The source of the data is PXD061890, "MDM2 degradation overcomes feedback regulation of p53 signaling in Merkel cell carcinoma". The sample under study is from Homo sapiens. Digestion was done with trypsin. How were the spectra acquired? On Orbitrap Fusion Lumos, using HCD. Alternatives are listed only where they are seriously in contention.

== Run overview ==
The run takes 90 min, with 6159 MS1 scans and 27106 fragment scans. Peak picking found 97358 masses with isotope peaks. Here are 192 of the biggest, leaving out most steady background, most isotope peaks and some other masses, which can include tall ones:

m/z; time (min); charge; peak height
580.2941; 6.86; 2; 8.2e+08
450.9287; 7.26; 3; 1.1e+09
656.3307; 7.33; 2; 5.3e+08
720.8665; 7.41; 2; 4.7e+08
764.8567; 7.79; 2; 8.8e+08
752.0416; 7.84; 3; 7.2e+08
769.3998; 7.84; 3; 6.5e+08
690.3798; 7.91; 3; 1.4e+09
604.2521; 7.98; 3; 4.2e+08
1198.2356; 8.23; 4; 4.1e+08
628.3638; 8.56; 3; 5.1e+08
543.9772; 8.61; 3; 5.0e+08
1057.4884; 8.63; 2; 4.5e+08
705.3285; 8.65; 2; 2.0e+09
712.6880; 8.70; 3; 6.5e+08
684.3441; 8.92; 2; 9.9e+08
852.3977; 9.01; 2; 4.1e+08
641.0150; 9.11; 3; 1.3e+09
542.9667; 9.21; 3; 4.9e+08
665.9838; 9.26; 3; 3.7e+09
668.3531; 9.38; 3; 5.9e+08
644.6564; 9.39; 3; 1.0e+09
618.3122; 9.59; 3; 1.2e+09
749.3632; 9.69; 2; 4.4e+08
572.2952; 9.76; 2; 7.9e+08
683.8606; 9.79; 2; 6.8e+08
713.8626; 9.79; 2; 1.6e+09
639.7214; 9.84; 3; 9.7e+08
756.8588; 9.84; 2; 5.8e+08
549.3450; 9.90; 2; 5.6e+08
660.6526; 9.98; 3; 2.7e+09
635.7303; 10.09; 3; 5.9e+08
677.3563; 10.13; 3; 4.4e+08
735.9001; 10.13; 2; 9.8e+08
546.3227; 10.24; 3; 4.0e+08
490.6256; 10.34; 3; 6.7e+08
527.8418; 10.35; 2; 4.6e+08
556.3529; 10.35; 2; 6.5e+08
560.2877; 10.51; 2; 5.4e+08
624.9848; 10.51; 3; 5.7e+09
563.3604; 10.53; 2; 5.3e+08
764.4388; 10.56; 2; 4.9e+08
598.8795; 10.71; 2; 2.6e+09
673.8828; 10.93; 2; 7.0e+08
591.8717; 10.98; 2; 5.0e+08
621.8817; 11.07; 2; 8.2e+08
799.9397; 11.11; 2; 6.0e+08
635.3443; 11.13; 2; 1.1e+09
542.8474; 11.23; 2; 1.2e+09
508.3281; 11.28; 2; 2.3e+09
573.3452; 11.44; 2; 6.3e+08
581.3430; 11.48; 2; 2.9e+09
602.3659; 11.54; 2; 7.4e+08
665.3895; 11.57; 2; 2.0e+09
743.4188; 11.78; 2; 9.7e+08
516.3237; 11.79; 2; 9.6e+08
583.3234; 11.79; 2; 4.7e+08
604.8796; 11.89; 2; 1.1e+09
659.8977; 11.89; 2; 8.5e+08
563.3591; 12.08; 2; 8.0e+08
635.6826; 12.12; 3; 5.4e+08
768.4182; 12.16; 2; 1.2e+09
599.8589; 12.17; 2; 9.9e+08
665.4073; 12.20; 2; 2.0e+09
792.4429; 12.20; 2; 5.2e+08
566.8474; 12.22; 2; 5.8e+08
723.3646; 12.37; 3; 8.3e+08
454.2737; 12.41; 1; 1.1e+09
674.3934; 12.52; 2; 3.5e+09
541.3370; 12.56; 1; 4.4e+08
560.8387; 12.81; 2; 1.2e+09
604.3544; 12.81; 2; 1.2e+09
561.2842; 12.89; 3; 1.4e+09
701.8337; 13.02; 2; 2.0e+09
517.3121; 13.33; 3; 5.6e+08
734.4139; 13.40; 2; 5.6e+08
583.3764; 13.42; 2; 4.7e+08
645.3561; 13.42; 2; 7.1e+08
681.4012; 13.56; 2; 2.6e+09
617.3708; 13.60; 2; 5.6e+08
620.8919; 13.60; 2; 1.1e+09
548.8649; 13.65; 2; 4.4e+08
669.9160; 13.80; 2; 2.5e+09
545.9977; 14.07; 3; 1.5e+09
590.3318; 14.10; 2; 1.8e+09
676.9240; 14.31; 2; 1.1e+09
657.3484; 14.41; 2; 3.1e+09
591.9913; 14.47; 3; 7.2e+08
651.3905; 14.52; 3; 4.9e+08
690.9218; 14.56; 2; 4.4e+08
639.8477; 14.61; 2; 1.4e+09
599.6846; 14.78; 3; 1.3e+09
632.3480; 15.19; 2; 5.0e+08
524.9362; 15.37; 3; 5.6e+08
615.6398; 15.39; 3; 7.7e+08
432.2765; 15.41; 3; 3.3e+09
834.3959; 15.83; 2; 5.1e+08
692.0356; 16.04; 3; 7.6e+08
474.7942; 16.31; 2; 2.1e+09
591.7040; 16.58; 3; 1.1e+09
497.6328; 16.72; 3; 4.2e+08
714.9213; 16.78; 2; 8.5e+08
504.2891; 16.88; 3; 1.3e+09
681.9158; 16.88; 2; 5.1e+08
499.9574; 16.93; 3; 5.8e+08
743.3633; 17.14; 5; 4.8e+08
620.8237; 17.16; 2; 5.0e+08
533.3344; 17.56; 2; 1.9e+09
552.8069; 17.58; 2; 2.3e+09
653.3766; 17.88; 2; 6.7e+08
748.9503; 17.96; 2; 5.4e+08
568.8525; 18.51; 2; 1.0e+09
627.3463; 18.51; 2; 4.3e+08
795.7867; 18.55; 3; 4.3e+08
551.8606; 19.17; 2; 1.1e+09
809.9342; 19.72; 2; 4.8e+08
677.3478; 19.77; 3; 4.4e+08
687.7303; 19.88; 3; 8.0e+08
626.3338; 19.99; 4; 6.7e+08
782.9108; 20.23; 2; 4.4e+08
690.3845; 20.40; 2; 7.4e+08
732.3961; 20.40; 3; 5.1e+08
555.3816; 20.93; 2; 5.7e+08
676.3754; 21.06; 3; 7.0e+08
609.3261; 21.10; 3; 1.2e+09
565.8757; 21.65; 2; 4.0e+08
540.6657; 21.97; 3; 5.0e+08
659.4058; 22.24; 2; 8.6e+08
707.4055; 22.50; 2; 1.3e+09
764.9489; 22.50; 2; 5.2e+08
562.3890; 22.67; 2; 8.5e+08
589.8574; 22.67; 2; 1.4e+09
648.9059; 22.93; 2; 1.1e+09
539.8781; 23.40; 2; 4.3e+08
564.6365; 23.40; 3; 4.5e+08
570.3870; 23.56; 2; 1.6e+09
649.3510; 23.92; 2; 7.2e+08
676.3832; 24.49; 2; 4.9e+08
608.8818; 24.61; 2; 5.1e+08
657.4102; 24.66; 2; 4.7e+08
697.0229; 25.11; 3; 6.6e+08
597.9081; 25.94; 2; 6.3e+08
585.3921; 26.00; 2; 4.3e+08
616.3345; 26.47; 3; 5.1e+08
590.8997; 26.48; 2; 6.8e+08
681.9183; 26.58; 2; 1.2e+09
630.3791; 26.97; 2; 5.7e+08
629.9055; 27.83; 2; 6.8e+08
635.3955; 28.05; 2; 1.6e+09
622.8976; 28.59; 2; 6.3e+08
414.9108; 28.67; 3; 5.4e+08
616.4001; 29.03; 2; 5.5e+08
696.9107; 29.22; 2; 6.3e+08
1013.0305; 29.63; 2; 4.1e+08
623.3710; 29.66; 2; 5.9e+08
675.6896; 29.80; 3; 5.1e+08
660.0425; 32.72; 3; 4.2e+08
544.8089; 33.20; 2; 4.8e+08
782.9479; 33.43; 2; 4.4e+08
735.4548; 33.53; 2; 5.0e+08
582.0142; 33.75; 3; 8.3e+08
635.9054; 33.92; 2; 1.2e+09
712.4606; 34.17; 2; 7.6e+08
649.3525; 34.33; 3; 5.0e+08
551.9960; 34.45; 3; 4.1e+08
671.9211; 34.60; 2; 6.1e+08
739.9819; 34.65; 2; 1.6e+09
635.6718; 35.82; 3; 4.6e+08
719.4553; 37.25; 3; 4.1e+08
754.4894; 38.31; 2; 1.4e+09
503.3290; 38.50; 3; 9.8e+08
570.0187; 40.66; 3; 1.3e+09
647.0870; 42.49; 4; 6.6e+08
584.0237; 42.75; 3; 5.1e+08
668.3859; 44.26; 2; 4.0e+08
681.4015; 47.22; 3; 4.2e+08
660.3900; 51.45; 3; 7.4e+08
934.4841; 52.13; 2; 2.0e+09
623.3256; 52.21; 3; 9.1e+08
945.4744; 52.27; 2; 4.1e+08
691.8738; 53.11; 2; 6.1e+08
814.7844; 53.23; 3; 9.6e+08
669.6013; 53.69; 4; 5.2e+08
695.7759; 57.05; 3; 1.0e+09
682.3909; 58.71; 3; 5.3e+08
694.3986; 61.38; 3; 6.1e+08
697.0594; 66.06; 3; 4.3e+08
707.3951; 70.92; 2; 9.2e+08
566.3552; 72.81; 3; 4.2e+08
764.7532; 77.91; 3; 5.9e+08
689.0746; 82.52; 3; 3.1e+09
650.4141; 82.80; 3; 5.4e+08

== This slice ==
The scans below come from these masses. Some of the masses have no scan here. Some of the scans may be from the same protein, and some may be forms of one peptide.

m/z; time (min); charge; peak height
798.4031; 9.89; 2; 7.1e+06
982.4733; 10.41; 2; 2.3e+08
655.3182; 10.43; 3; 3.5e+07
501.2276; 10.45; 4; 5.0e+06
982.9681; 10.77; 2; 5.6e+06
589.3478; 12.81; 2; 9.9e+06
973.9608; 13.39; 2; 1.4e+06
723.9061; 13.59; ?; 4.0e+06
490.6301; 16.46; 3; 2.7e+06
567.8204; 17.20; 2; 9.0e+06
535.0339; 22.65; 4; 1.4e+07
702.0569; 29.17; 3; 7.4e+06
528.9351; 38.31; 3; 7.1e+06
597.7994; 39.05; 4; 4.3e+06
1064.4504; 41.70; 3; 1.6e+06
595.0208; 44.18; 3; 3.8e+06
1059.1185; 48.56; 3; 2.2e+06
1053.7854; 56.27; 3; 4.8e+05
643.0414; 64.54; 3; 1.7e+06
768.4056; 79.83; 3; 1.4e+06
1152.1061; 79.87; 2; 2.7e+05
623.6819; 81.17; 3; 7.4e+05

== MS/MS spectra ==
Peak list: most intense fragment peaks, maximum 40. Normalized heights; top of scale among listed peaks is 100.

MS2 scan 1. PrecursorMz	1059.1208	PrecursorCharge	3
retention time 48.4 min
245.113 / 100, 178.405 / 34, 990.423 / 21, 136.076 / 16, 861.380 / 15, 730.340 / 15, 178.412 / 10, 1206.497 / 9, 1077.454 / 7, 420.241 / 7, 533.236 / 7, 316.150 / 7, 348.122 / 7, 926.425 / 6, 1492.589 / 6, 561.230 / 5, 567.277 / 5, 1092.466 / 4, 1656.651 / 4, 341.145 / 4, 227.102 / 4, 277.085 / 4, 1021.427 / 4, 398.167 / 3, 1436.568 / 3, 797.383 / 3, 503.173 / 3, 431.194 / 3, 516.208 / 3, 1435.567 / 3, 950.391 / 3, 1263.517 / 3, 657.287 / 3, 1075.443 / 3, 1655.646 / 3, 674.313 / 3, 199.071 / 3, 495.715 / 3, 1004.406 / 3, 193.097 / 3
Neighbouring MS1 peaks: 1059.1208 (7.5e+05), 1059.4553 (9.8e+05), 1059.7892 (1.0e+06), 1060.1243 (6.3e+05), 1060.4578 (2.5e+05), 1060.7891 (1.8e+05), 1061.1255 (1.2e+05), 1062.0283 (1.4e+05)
Fragment assignments: 245.113 -> y2 +PE; 316.150 -> y3 +A; 420.241 -> b1 +(tmtpro)-D; 567.277 -> b2 +M(ox); 730.340 -> b3 +Y; 861.380 -> b4 +M; 990.423 -> b5 +E; 1077.454 -> b6 +S; 1206.497 -> b7 +E; 1263.517 -> b8 +G; 1435.567 -> b10 +GD; 1492.589 -> b11 +G; 1655.646 -> b12 +Y; 227.102 -> y2-H2O; 1092.466 -> y10-H2O; 797.383 -> b4-CH4SO; 926.425 -> b5-CH4SO; 277.085 -> internal-M(ox)E; 341.145 -> internal-PEN; 348.122 -> internal-MES; 398.167 -> internal-PENG; 561.230 -> internal-PENGY; 674.313 -> internal-PENGYL; 136.076 -> immonium Y; 1436.568 -> b10 iso1; 1656.651 -> b12 iso1
First choice: (tmtpro)-DM(ox)YMESEGGDGYLAPENGYLM(ox)EAAPE (confidence 99%)

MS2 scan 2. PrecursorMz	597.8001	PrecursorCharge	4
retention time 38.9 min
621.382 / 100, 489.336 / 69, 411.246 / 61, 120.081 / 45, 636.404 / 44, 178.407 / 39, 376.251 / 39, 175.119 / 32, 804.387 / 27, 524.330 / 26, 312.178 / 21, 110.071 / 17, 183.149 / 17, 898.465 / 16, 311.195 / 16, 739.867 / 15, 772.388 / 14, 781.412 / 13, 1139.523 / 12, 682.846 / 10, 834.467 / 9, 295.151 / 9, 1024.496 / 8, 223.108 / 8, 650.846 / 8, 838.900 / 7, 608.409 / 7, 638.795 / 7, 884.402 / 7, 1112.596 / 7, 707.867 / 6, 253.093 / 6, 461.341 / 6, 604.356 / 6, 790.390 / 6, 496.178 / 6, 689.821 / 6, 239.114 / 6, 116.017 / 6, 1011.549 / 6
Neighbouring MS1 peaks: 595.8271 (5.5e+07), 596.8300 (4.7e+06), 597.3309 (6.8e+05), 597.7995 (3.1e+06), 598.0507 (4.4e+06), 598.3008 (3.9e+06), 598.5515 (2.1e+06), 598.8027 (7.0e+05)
Fragment assignments: 175.119 -> y1 +R; 312.178 -> y2 +H; 411.246 -> y3 +V; 524.330 -> y4 +I; 621.382 -> y5 +P; 311.195 -> y5^2; 781.412 -> y6 +C(cam); 1024.496 -> y8 +NE; 1139.523 -> y9 +D; 638.795 -> y10^2 +H; 376.251 -> b1 +(tmtpro)-A; 489.336 -> b2 +L; 636.404 -> b3 +F; 898.465 -> b5 +M(ox)D; 1011.549 -> b6 +I; 1112.596 -> b7 +T; 682.846 -> b9^2 +HD; 739.867 -> b10^2 +N; 804.387 -> b11^2 +E; 884.402 -> b12^2 +C(cam); 295.151 -> y2-NH3; 604.356 -> y5-NH3; 834.467 -> b5-CH4SO; 461.341 -> a2; 608.409 -> a3; 239.114 -> internal-TH; 253.093 -> internal-HD; 496.178 -> internal-HDNE; 110.071 -> immonium H; 120.081 -> immonium F
First choice: (tmtpro)-ALFM(ox)DITHDNEC(cam)PIVHR (confidence 99%)

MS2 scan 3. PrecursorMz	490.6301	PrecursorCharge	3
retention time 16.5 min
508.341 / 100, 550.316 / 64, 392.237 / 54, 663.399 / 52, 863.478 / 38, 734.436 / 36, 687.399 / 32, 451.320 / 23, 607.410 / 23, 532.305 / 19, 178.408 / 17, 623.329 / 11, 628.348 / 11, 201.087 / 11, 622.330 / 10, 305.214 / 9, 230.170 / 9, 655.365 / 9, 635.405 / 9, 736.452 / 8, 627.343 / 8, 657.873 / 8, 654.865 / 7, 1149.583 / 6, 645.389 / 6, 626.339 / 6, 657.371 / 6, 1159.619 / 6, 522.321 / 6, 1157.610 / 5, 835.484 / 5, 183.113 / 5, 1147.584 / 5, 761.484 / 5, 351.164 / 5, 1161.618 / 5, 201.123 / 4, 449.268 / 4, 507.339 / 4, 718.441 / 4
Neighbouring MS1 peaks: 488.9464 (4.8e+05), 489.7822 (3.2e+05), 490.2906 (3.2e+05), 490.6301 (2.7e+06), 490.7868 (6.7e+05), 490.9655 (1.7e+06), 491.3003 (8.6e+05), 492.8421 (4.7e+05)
Fragment assignments: 451.320 -> y1 +K(tmtpro); 508.341 -> y2 +G; 607.410 -> y3 +V; 736.452 -> y4 +E; 449.268 -> b2 +(tmtpro)-SG; 550.316 -> b3 +T; 663.399 -> b4 +I; 734.436 -> b5 +A; 863.478 -> b6 +E; 718.441 -> y4-H2O; 532.305 -> b3-H2O; 645.389 -> b4-H2O; 522.321 -> a3; 635.405 -> a4; 835.484 -> a6; 201.087 -> internal-AE; 305.214 -> intact tag
First choice: (tmtpro)-SGTIAEVGK(tmtpro) (confidence 90%)

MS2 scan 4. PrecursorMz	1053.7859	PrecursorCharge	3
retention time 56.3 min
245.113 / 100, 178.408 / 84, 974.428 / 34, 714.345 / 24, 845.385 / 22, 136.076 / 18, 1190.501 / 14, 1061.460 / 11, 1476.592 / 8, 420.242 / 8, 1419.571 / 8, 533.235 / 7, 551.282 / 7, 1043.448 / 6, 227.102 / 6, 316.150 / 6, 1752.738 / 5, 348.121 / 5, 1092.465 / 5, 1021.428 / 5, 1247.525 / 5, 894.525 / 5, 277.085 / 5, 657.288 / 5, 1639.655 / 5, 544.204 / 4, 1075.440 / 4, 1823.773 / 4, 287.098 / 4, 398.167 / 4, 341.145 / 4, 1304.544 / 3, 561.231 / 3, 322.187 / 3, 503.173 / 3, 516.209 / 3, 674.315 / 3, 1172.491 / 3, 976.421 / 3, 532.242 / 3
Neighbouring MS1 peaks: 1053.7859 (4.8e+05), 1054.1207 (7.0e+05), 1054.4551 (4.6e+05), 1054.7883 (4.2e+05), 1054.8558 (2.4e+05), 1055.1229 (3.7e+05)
Compared with scan 1, the neutral mass is about 16.00 Da lighter. Shared peaks include that scan's b1, y2 and y3. Shifted by that mass: that scan's b2 to 551.282, b3 to 714.345, b4 to 845.385, b5 to 974.428, b6 to 1061.460.
Fragment assignments: 245.113 -> y2 +PE; 316.150 -> y3 +A; 420.242 -> b1 +(tmtpro)-D; 551.282 -> b2 +M; 714.345 -> b3 +Y; 845.385 -> b4 +M; 974.428 -> b5 +E; 1061.460 -> b6 +S; 1190.501 -> b7 +E; 1247.525 -> b8 +G; 1304.544 -> b9 +G; 1419.571 -> b10 +D; 1476.592 -> b11 +G; 1639.655 -> b12 +Y; 1752.738 -> b13 +L; 1823.773 -> b14 +A; 227.102 -> y2-H2O; 1092.465 -> y10-H2O; 1043.448 -> b6-H2O; 1172.491 -> b7-H2O; 277.085 -> internal-M(ox)E; 287.098 -> internal-GGDG; 341.145 -> internal-PEN; 348.121 -> internal-MES; 398.167 -> internal-PENG; 561.231 -> internal-PENGY; 674.315 -> internal-PENGYL; 136.076 -> immonium Y
First choice: (tmtpro)-DMYMESEGGDGYLAPENGYLM(ox)EAAPE (confidence 99%)

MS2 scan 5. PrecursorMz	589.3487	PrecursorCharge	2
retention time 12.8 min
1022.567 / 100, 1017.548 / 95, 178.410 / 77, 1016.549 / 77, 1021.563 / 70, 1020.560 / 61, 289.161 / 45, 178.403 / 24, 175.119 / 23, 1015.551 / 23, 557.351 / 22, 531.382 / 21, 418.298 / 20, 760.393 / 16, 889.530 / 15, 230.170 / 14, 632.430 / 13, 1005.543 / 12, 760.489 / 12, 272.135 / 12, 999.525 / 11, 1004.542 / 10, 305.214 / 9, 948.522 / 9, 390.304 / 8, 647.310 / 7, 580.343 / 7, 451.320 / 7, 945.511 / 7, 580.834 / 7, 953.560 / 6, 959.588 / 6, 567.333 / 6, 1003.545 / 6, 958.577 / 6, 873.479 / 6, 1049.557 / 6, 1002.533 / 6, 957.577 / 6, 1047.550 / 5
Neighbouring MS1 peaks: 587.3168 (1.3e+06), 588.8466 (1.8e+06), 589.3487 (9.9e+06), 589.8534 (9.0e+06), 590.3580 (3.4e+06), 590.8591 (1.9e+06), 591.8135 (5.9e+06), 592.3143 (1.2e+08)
Fragment assignments: 175.119 -> y1 +R; 289.161 -> y2 +N; 647.310 -> y5 +TQE; 760.393 -> y6 +L; 418.298 -> b1 +(tmtpro)-L; 531.382 -> b2 +L; 632.430 -> b3 +T; 760.489 -> b4 +Q; 889.530 -> b5 +E; 272.135 -> y2-NH3; 390.304 -> a1; 580.343 -> precursor-H2O^2; 580.834 -> precursor-NH3^2; 305.214 -> intact tag
First choice: (tmtpro)-LLTQENR (confidence 99%)

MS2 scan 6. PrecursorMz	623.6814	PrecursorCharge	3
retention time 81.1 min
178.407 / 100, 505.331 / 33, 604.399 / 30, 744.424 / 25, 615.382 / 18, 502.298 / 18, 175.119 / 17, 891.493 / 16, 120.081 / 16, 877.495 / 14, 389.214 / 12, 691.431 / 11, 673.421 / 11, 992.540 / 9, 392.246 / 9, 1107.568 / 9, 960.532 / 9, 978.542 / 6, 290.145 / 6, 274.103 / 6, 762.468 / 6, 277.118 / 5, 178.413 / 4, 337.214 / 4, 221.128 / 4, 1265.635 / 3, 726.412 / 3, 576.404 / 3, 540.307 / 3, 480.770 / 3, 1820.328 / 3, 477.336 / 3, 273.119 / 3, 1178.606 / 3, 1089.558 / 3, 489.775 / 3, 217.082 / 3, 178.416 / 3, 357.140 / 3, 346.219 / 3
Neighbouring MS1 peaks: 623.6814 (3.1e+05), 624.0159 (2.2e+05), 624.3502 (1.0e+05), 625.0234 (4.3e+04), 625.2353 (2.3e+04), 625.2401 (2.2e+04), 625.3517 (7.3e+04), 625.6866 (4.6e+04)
Fragment assignments: 175.119 -> y1 +R; 290.145 -> y2 +D; 389.214 -> y3 +V; 502.298 -> y4 +L; 615.382 -> y5 +L; 744.424 -> y6 +E; 891.493 -> y7 +F; 992.540 -> y8 +T; 1107.568 -> y9 +D; 1178.606 -> y10 +A; 1265.635 -> y11 +S; 392.246 -> b1 +(tmtpro)-S; 505.331 -> b2 +L; 604.399 -> b3 +V; 691.431 -> b4 +S; 762.468 -> b5 +A; 877.495 -> b6 +D; 978.542 -> b7 +T; 273.119 -> y2-NH3; 726.412 -> y6-H2O; 1089.558 -> y9-H2O; 673.421 -> b4-H2O; 960.532 -> b7-H2O; 477.336 -> a2; 576.404 -> a3; 217.082 -> internal-DT; 274.103 -> internal-SAD; 277.118 -> internal-FE; 120.081 -> immonium F
First choice: (tmtpro)-SLVSADTFELLVDR (confidence 99%)

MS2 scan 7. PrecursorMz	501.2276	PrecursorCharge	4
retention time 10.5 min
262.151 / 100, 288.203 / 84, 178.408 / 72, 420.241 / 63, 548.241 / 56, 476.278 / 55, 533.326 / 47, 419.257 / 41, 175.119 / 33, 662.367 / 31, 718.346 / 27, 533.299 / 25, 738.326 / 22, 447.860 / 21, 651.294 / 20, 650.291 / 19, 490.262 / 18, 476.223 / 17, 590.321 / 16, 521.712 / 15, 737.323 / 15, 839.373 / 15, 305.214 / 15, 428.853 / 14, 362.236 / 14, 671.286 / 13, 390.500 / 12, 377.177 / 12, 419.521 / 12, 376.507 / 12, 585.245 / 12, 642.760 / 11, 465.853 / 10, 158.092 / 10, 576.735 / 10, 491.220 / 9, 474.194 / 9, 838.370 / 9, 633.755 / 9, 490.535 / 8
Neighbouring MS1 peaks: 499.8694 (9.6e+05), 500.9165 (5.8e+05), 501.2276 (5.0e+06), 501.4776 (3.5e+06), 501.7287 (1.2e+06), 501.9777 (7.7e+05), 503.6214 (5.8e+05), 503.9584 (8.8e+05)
Fragment assignments: 175.119 -> y1 +R; 262.151 -> y2 +S; 377.177 -> y3 +D; 491.220 -> y4 +N; 548.241 -> y5 +G; 718.346 -> y7 +GL; 642.760 -> y12^2; 362.236 -> b1 +(tmtpro)-G; 419.257 -> b2 +G; 476.278 -> b3 +G; 533.299 -> b4 +G; 590.321 -> b5 +G; 158.092 -> y1-NH3; 474.194 -> y4-NH3; 633.755 -> y12-H2O^2; 305.214 -> intact tag
First choice: (tmtpro)-GGGGGQDNGLEGLGNDSR plus a calcium ion in place of two protons (+37.947 Da), site not determined (confidence 90%)

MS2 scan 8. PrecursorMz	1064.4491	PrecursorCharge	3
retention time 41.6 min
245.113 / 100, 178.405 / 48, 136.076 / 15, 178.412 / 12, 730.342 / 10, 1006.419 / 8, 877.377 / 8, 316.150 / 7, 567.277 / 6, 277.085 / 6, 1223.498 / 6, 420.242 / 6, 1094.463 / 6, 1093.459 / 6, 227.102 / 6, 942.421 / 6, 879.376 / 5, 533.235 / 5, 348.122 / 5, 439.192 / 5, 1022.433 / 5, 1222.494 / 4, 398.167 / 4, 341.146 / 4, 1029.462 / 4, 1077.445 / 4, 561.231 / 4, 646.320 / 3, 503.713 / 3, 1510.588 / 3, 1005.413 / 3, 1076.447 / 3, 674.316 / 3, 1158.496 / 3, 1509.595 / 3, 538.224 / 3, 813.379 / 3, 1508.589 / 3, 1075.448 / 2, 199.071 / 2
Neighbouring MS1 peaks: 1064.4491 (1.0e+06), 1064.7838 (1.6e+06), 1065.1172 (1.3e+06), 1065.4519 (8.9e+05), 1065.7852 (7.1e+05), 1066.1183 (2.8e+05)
Fragment assignments: 245.113 -> y2 +PE; 316.150 -> y3 +A; 420.242 -> b1 +(tmtpro)-D; 877.377 -> b4 +MYM(diox); 1006.419 -> b5 +E; 1093.459 -> b6 +S; 1222.494 -> b7 +E; 1508.589 -> b11; 227.102 -> y2-H2O; 1075.448 -> b6-H2O; 277.085 -> internal-M(ox)E; 341.146 -> internal-PEN; 348.122 -> internal-M(ox)EA; 398.167 -> internal-PENG; 561.231 -> internal-PENGY; 674.316 -> internal-PENGYL; 136.076 -> immonium Y; 1076.447 -> b6-H2O iso1; 1077.445 -> b6-H2O iso2; 1094.463 -> b6 iso1; 1223.498 -> b7 iso1; 1509.595 -> b11 iso1; 1510.588 -> b11 iso2
First choice: (tmtpro)-DMYM(diox)ESEGGDGYLAPENGYLM(ox)EAAPE (confidence 20%); else (tmtpro)-DM(diox)YMESEGGDGYLAPENGYLM(ox)EAAPE (confidence 20%)

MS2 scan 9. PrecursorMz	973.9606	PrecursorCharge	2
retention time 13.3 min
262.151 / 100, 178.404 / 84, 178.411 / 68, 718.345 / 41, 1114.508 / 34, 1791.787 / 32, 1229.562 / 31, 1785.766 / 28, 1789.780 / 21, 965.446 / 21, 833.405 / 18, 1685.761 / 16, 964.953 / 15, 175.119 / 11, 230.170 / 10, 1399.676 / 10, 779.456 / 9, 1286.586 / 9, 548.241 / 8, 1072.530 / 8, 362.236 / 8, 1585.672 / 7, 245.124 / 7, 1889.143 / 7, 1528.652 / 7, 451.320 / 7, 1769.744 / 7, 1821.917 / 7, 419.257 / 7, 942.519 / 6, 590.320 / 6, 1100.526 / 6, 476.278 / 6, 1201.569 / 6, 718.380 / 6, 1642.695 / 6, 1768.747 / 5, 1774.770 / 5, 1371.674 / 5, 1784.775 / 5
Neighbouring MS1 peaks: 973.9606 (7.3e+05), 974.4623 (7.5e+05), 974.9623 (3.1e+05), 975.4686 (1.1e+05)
Against scan 7, this peptide measures about 54.97 Da lighter. The peaks in common include scan 7's b1, b2, b3, b5, y1, y2, y5 and y7.
Fragment assignments: 175.119 -> y1 +R; 262.151 -> y2 +S; 548.241 -> y5 +GND; 718.345 -> y7 +GL; 1114.508 -> y11; 1528.652 -> y16; 1585.672 -> y17 +G; 362.236 -> b1 +(tmtpro)-G; 419.257 -> b2 +G; 476.278 -> b3 +G; 590.320 -> b5 +GG; 718.380 -> b6 +Q; 833.405 -> b7 +D; 1100.526 -> b10 +N(-nh3)GL; 1229.562 -> b11 +E; 1286.586 -> b12 +G; 1399.676 -> b13 +L; 1685.761 -> b16 +GND; 245.124 -> y2-NH3; 1072.530 -> a10; 1201.569 -> a11; 1371.674 -> a13; 964.953 -> precursor-H2O^2; 965.446 -> precursor-NH3^2
First choice: (tmtpro)-GGGGGQDN(-nh3)GLEGLGNDSR (confidence 70%)

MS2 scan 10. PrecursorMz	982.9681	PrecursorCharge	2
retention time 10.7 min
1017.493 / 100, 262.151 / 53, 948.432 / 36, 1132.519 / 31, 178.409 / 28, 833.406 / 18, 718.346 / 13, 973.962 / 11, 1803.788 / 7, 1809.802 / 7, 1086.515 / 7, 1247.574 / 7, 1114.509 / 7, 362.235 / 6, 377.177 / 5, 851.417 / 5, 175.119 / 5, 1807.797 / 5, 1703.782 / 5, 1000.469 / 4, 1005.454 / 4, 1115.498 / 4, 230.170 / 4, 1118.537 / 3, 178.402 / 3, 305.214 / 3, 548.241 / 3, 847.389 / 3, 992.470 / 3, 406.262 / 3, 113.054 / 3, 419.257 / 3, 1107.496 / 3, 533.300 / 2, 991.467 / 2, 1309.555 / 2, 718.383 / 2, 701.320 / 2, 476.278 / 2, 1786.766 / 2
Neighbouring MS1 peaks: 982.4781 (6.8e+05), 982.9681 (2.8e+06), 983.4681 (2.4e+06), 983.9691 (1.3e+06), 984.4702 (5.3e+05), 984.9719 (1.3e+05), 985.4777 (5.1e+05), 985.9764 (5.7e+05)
Relative to scan 7, this peptide measures about 36.96 Da lighter. Shared peaks include that scan's b2, b3, b4, y1, y2, y3, y5 and y7.
Fragment assignments: 175.119 -> y1 +R; 262.151 -> y2 +S; 377.177 -> y3 +D; 548.241 -> y5 +GN; 718.346 -> y7 +GL; 847.389 -> y8 +E; 1017.493 -> y10 +GL; 1132.519 -> y11 +N(deam); 362.235 -> b1 +(tmtpro)-G; 419.257 -> b2 +G; 476.278 -> b3 +G; 533.300 -> b4 +G; 718.383 -> b6 +GQ; 833.406 -> b7 +D; 948.432 -> b8 +N(deam); 1005.454 -> b9 +G; 1118.537 -> b10 +L; 1247.574 -> b11 +E; 1703.782 -> b16; 701.320 -> y7-NH3; 1000.469 -> y10-NH3; 1114.509 -> y11-H2O; 1115.498 -> y11-NH3; 973.962 -> precursor-H2O^2; 305.214 -> intact tag
First choice: (tmtpro)-GGGGGQDN(deam)GLEGLGNDSR (confidence 99%)

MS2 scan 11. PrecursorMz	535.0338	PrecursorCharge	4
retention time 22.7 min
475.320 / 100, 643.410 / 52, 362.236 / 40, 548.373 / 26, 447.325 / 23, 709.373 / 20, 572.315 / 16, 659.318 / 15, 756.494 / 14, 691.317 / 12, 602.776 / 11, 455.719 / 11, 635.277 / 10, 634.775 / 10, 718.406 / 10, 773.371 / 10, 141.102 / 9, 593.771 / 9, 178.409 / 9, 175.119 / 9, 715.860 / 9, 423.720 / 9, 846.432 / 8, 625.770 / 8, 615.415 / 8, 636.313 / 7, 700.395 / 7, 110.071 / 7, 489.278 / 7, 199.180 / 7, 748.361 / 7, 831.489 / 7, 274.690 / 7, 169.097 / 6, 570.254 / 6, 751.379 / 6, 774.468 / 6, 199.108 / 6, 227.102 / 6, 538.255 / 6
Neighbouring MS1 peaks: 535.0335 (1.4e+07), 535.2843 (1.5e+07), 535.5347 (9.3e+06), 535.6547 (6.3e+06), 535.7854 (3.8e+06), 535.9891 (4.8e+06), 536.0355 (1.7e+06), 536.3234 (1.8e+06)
Fragment assignments: 175.119 -> y1 +R; 489.278 -> y4 +NSI; 636.313 -> y5 +M(ox); 773.371 -> y6 +H; 455.719 -> y7^2 +H; 570.254 -> y9^2 +ND; 634.775 -> y10^2 +E; 691.317 -> y11^2 +I; 362.236 -> b1 +(tmtpro)-G; 475.320 -> b2 +I; 643.410 -> b4 +PA; 756.494 -> b5 +L; 572.315 -> y5-CH4SO; 709.373 -> y6-CH4SO; 846.432 -> y7-CH4SO; 423.720 -> y7-CH4SO^2; 538.255 -> y9-CH4SO^2; 602.776 -> y10-CH4SO^2; 625.770 -> y10-H2O^2; 659.318 -> y11-CH4SO^2; 447.325 -> a2; 615.415 -> a4; 141.102 -> internal-PA-CO; 169.097 -> internal-PA; 110.071 -> immonium H; 635.277 -> y10^2 iso1
First choice: (tmtpro)-GIPALIENDHHM(ox)NSIR (confidence 99%)

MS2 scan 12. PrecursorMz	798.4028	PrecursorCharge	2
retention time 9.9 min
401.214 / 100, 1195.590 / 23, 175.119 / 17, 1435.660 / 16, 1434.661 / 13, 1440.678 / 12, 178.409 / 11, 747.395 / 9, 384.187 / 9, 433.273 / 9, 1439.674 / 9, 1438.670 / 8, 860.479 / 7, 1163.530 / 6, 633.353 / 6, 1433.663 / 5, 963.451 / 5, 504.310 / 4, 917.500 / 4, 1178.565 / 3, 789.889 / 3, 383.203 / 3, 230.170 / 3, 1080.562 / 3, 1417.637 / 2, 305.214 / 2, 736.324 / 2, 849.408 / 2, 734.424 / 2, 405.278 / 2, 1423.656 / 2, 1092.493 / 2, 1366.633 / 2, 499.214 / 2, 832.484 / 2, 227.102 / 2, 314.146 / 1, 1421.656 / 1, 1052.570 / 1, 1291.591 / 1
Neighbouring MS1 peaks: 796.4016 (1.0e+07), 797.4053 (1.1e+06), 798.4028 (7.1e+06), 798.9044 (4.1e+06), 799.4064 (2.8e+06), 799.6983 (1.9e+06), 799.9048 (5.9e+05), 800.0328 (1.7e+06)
Fragment assignments: 175.119 -> y1 +R; 401.214 -> y3 +PE; 736.324 -> y6 +GYD; 849.408 -> y7 +I; 963.451 -> y8 +N; 1092.493 -> y9 +E; 1163.530 -> y10 +A; 433.273 -> b1 +(tmtpro)-Q; 504.310 -> b2 +A; 633.353 -> b3 +E; 747.395 -> b4 +N; 860.479 -> b5 +I; 917.500 -> b6 +G; 1080.562 -> b7 +Y; 1195.590 -> b8 +D; 383.203 -> y3-H2O; 384.187 -> y3-NH3; 499.214 -> y4-NH3; 1178.565 -> b8-NH3; 405.278 -> a1; 832.484 -> a5; 1052.570 -> a7; 789.889 -> precursor-NH3^2; 227.102 -> internal-PE; 305.214 -> intact tag
First choice: (tmtpro)-QAENIGYDPER (confidence 99%)

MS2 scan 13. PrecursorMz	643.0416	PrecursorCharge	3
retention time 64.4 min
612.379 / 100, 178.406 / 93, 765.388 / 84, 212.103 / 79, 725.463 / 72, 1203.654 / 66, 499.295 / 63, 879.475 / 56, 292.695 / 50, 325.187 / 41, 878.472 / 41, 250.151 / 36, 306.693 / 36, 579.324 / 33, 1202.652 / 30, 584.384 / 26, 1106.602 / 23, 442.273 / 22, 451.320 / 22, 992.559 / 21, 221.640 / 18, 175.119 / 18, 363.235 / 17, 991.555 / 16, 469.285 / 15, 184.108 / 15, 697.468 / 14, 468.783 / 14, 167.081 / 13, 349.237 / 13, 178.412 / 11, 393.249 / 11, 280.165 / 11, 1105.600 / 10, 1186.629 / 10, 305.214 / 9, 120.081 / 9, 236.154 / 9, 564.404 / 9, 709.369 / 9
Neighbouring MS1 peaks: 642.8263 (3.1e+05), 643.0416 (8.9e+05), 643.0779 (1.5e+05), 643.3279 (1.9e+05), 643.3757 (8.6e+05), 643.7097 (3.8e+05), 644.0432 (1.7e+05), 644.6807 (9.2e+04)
Fragment assignments: 175.119 -> y1 +R; 579.324 -> y5; 765.388 -> y7 +GE; 878.472 -> y8 +L; 991.555 -> y9 +L; 1105.600 -> y10 +N; 1202.652 -> y11 +P; 442.273 -> b1 +(tmtpro)-H; 221.640 -> b1^2; 499.295 -> b2 +G; 250.151 -> b2^2; 612.379 -> b3 +L; 306.693 -> b3^2; 725.463 -> b4 +I; 363.235 -> b4^2; 468.783 -> b6^2 +PN; 584.384 -> a3; 697.468 -> a4; 184.108 -> internal-PN-CO; 212.103 -> internal-PN; 325.187 -> internal-IPN; 305.214 -> intact tag; 469.285 -> b6^2 iso1
First choice: (tmtpro)-HGLIPNLLGEGIYAR (confidence 99%)

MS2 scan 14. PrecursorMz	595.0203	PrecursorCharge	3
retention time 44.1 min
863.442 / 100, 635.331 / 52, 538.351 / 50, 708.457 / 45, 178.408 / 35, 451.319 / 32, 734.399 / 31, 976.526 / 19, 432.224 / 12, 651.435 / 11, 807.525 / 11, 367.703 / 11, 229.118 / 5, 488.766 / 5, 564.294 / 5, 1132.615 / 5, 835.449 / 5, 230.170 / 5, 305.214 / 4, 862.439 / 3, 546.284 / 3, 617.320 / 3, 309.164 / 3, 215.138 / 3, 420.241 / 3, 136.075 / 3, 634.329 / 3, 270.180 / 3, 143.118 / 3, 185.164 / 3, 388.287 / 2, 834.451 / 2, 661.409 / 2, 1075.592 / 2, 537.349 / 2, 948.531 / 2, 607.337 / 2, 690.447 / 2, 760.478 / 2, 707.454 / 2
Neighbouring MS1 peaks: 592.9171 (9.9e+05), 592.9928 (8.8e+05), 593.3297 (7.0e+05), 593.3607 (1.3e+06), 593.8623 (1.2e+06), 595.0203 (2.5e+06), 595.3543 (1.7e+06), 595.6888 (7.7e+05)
Fragment assignments: 451.319 -> y1 +K(tmtpro); 538.351 -> y2 +S; 651.435 -> y3 +L; 708.457 -> y4 +G; 807.525 -> y5 +V; 420.241 -> b1 +(tmtpro)-D; 564.294 -> b3 +GS; 635.331 -> b4 +A; 734.399 -> b5 +V; 863.442 -> b6 +E; 976.526 -> b7 +I; 1075.592 -> b8 +V; 1132.615 -> b9 +G; 690.447 -> y4-H2O; 546.284 -> b3-H2O; 617.320 -> b4-H2O; 607.337 -> a4; 835.449 -> a6; 948.531 -> a7; 229.118 -> internal-VE; 270.180 -> internal-IVG; 305.214 -> intact tag
First choice: (tmtpro)-DGSAVEIVGLSK(tmtpro) (confidence 99%)

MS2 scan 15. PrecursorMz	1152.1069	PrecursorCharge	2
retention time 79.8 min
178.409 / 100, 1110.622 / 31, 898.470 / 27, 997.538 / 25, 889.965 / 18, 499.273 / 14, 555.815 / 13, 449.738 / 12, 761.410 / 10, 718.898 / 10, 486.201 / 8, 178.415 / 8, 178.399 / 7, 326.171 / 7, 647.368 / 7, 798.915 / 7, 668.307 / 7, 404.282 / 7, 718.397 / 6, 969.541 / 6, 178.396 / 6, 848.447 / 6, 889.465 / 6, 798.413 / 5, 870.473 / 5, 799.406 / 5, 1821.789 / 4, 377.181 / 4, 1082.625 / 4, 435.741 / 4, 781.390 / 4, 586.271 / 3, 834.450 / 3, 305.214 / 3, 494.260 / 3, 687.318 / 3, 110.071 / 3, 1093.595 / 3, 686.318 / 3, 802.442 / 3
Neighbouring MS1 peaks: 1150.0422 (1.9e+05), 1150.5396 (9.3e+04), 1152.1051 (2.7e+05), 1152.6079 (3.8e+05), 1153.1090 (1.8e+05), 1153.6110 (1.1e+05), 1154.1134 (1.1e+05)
Fragment assignments: 404.282 -> b1 +(tmtpro)-V; 647.368 -> b4 +GAD; 761.410 -> b5 +N; 898.470 -> b6 +H; 997.538 -> b7 +V; 1110.622 -> b8 +L; 718.397 -> b11^2 +PLD; 798.413 -> b12^2 +C(cam); 377.181 -> y3-H2O; 1093.595 -> b8-NH3; 889.465 -> b14-H2O^2; 870.473 -> a6; 969.541 -> a7; 1082.625 -> a8; 326.171 -> internal-PLD; 486.201 -> internal-PLDC(cam); 686.318 -> internal-PLDC(cam)VT; 110.071 -> immonium H; 305.214 -> intact tag; 718.898 -> b11^2 iso1; 798.915 -> b12^2 iso1
First choice: (tmtpro)-VGADNHVLPLDC(cam)VTLQTF (confidence 90%)

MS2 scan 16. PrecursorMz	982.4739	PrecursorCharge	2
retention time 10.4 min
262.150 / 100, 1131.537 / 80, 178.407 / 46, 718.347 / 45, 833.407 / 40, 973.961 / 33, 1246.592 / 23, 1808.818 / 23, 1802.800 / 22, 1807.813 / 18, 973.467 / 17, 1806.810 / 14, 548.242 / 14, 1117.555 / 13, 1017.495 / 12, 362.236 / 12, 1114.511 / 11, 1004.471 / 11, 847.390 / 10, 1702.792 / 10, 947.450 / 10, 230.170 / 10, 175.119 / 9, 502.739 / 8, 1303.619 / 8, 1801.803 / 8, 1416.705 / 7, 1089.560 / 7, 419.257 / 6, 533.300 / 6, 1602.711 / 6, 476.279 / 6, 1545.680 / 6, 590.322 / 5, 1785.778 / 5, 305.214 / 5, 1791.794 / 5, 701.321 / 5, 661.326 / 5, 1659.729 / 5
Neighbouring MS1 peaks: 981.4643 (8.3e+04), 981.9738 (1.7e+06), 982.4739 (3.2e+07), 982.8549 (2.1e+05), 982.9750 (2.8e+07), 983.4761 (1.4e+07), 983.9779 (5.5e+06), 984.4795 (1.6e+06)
Against scan 10, the neutral mass is about 0.99 Da lighter. Shared peaks include scan 10's b4, b7, y1, y2, y5, y7, y8 and y10. Moved by the same mass: scan 10's b8 to 947.450, b9 to 1004.471, b10 to 1117.555, b11 to 1246.592, b16 to 1702.792.
Fragment assignments: 175.119 -> y1 +R; 262.150 -> y2 +S; 548.242 -> y5 +GND; 661.326 -> y6 +L; 718.347 -> y7 +G; 847.390 -> y8 +E; 1017.495 -> y10 +GL; 1131.537 -> y11 +N; 1545.680 -> y16; 1602.711 -> y17 +G; 362.236 -> b1 +(tmtpro)-G; 419.257 -> b2 +G; 476.279 -> b3 +G; 533.300 -> b4 +G; 590.322 -> b5 +G; 833.407 -> b7 +QD; 947.450 -> b8 +N; 1004.471 -> b9 +G; 1117.555 -> b10 +L; 1246.592 -> b11 +E; 1303.619 -> b12 +G; 1416.705 -> b13 +L; 1702.792 -> b16 +GND; 701.321 -> y7-NH3; 1114.511 -> y11-NH3; 1089.560 -> a10; 973.467 -> precursor-H2O^2; 973.961 -> precursor-NH3^2; 305.214 -> intact tag
First choice: (tmtpro)-GGGGGQDNGLEGLGNDSR (confidence 99%)

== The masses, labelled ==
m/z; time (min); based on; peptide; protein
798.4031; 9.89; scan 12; (tmtpro)-QAENIGYDPER; BRPF3
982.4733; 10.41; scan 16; (tmtpro)-GGGGGQDNGLEGLGNDSR; SNRNP70
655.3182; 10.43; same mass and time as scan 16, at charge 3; (tmtpro)-GGGGGQDNGLEGLGNDSR; SNRNP70
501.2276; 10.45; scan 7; (tmtpro)-GGGGGQDNGLEGLGNDSR + a calcium ion in place of two protons (+37.947 Da) (site open); SNRNP70
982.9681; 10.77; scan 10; (tmtpro)-GGGGGQDN(deam)GLEGLGNDSR; SNRNP70
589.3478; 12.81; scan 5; (tmtpro)-LLTQENR; AGL
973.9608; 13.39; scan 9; (tmtpro)-GGGGGQDN(-nh3)GLEGLGNDSR (uncertain); SNRNP70, if the peptide is right
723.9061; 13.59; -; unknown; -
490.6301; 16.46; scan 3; (tmtpro)-SGTIAEVGK(tmtpro); AGL
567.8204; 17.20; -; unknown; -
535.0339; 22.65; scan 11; (tmtpro)-GIPALIENDHHM(ox)NSIR; AGL
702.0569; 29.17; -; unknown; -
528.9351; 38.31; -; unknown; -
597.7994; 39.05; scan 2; (tmtpro)-ALFM(ox)DITHDNEC(cam)PIVHR; AGL
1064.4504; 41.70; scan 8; (tmtpro)-DMYM(diox)ESEGGDGYLAPENGYLM(ox)EAAPE (only a guess); SNRNP70, if the peptide is right
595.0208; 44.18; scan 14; (tmtpro)-DGSAVEIVGLSK(tmtpro); AGL
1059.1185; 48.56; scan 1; (tmtpro)-DM(ox)YMESEGGDGYLAPENGYLM(ox)EAAPE; SNRNP70
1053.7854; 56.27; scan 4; (tmtpro)-DMYMESEGGDGYLAPENGYLM(ox)EAAPE; SNRNP70
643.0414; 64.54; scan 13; (tmtpro)-HGLIPNLLGEGIYAR; AGL
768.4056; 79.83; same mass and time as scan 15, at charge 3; (tmtpro)-VGADNHVLPLDC(cam)VTLQTF; AGL
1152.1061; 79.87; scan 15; (tmtpro)-VGADNHVLPLDC(cam)VTLQTF; AGL
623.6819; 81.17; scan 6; (tmtpro)-SLVSADTFELLVDR; BRPF3

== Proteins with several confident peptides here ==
- Scans 1, 4, 7, 10 and 16: 2 peptides of U1 small nuclear ribonucleoprotein 70 kDa (SNRNP70, P08621). These scans cover residues 394-437 of its 437 residues. Scans 8 and 9 may belong here too.
- Scans 2, 3, 5, 11, 13, 14 and 15: 7 peptides of Glycogen debranching enzyme (AGL, P35573). These scans cover residues 115-132, 270-285, 316-322, 619-635, 978-986, 1133-1147 and 1280-1291 of its 1532 residues.
- Scans 6 and 12: 2 peptides of Bromodomain and PHD finger-containing protein 3 (BRPF3, Q9ULD4). These scans cover residues 177-190 and 696-706 of its 1205 residues.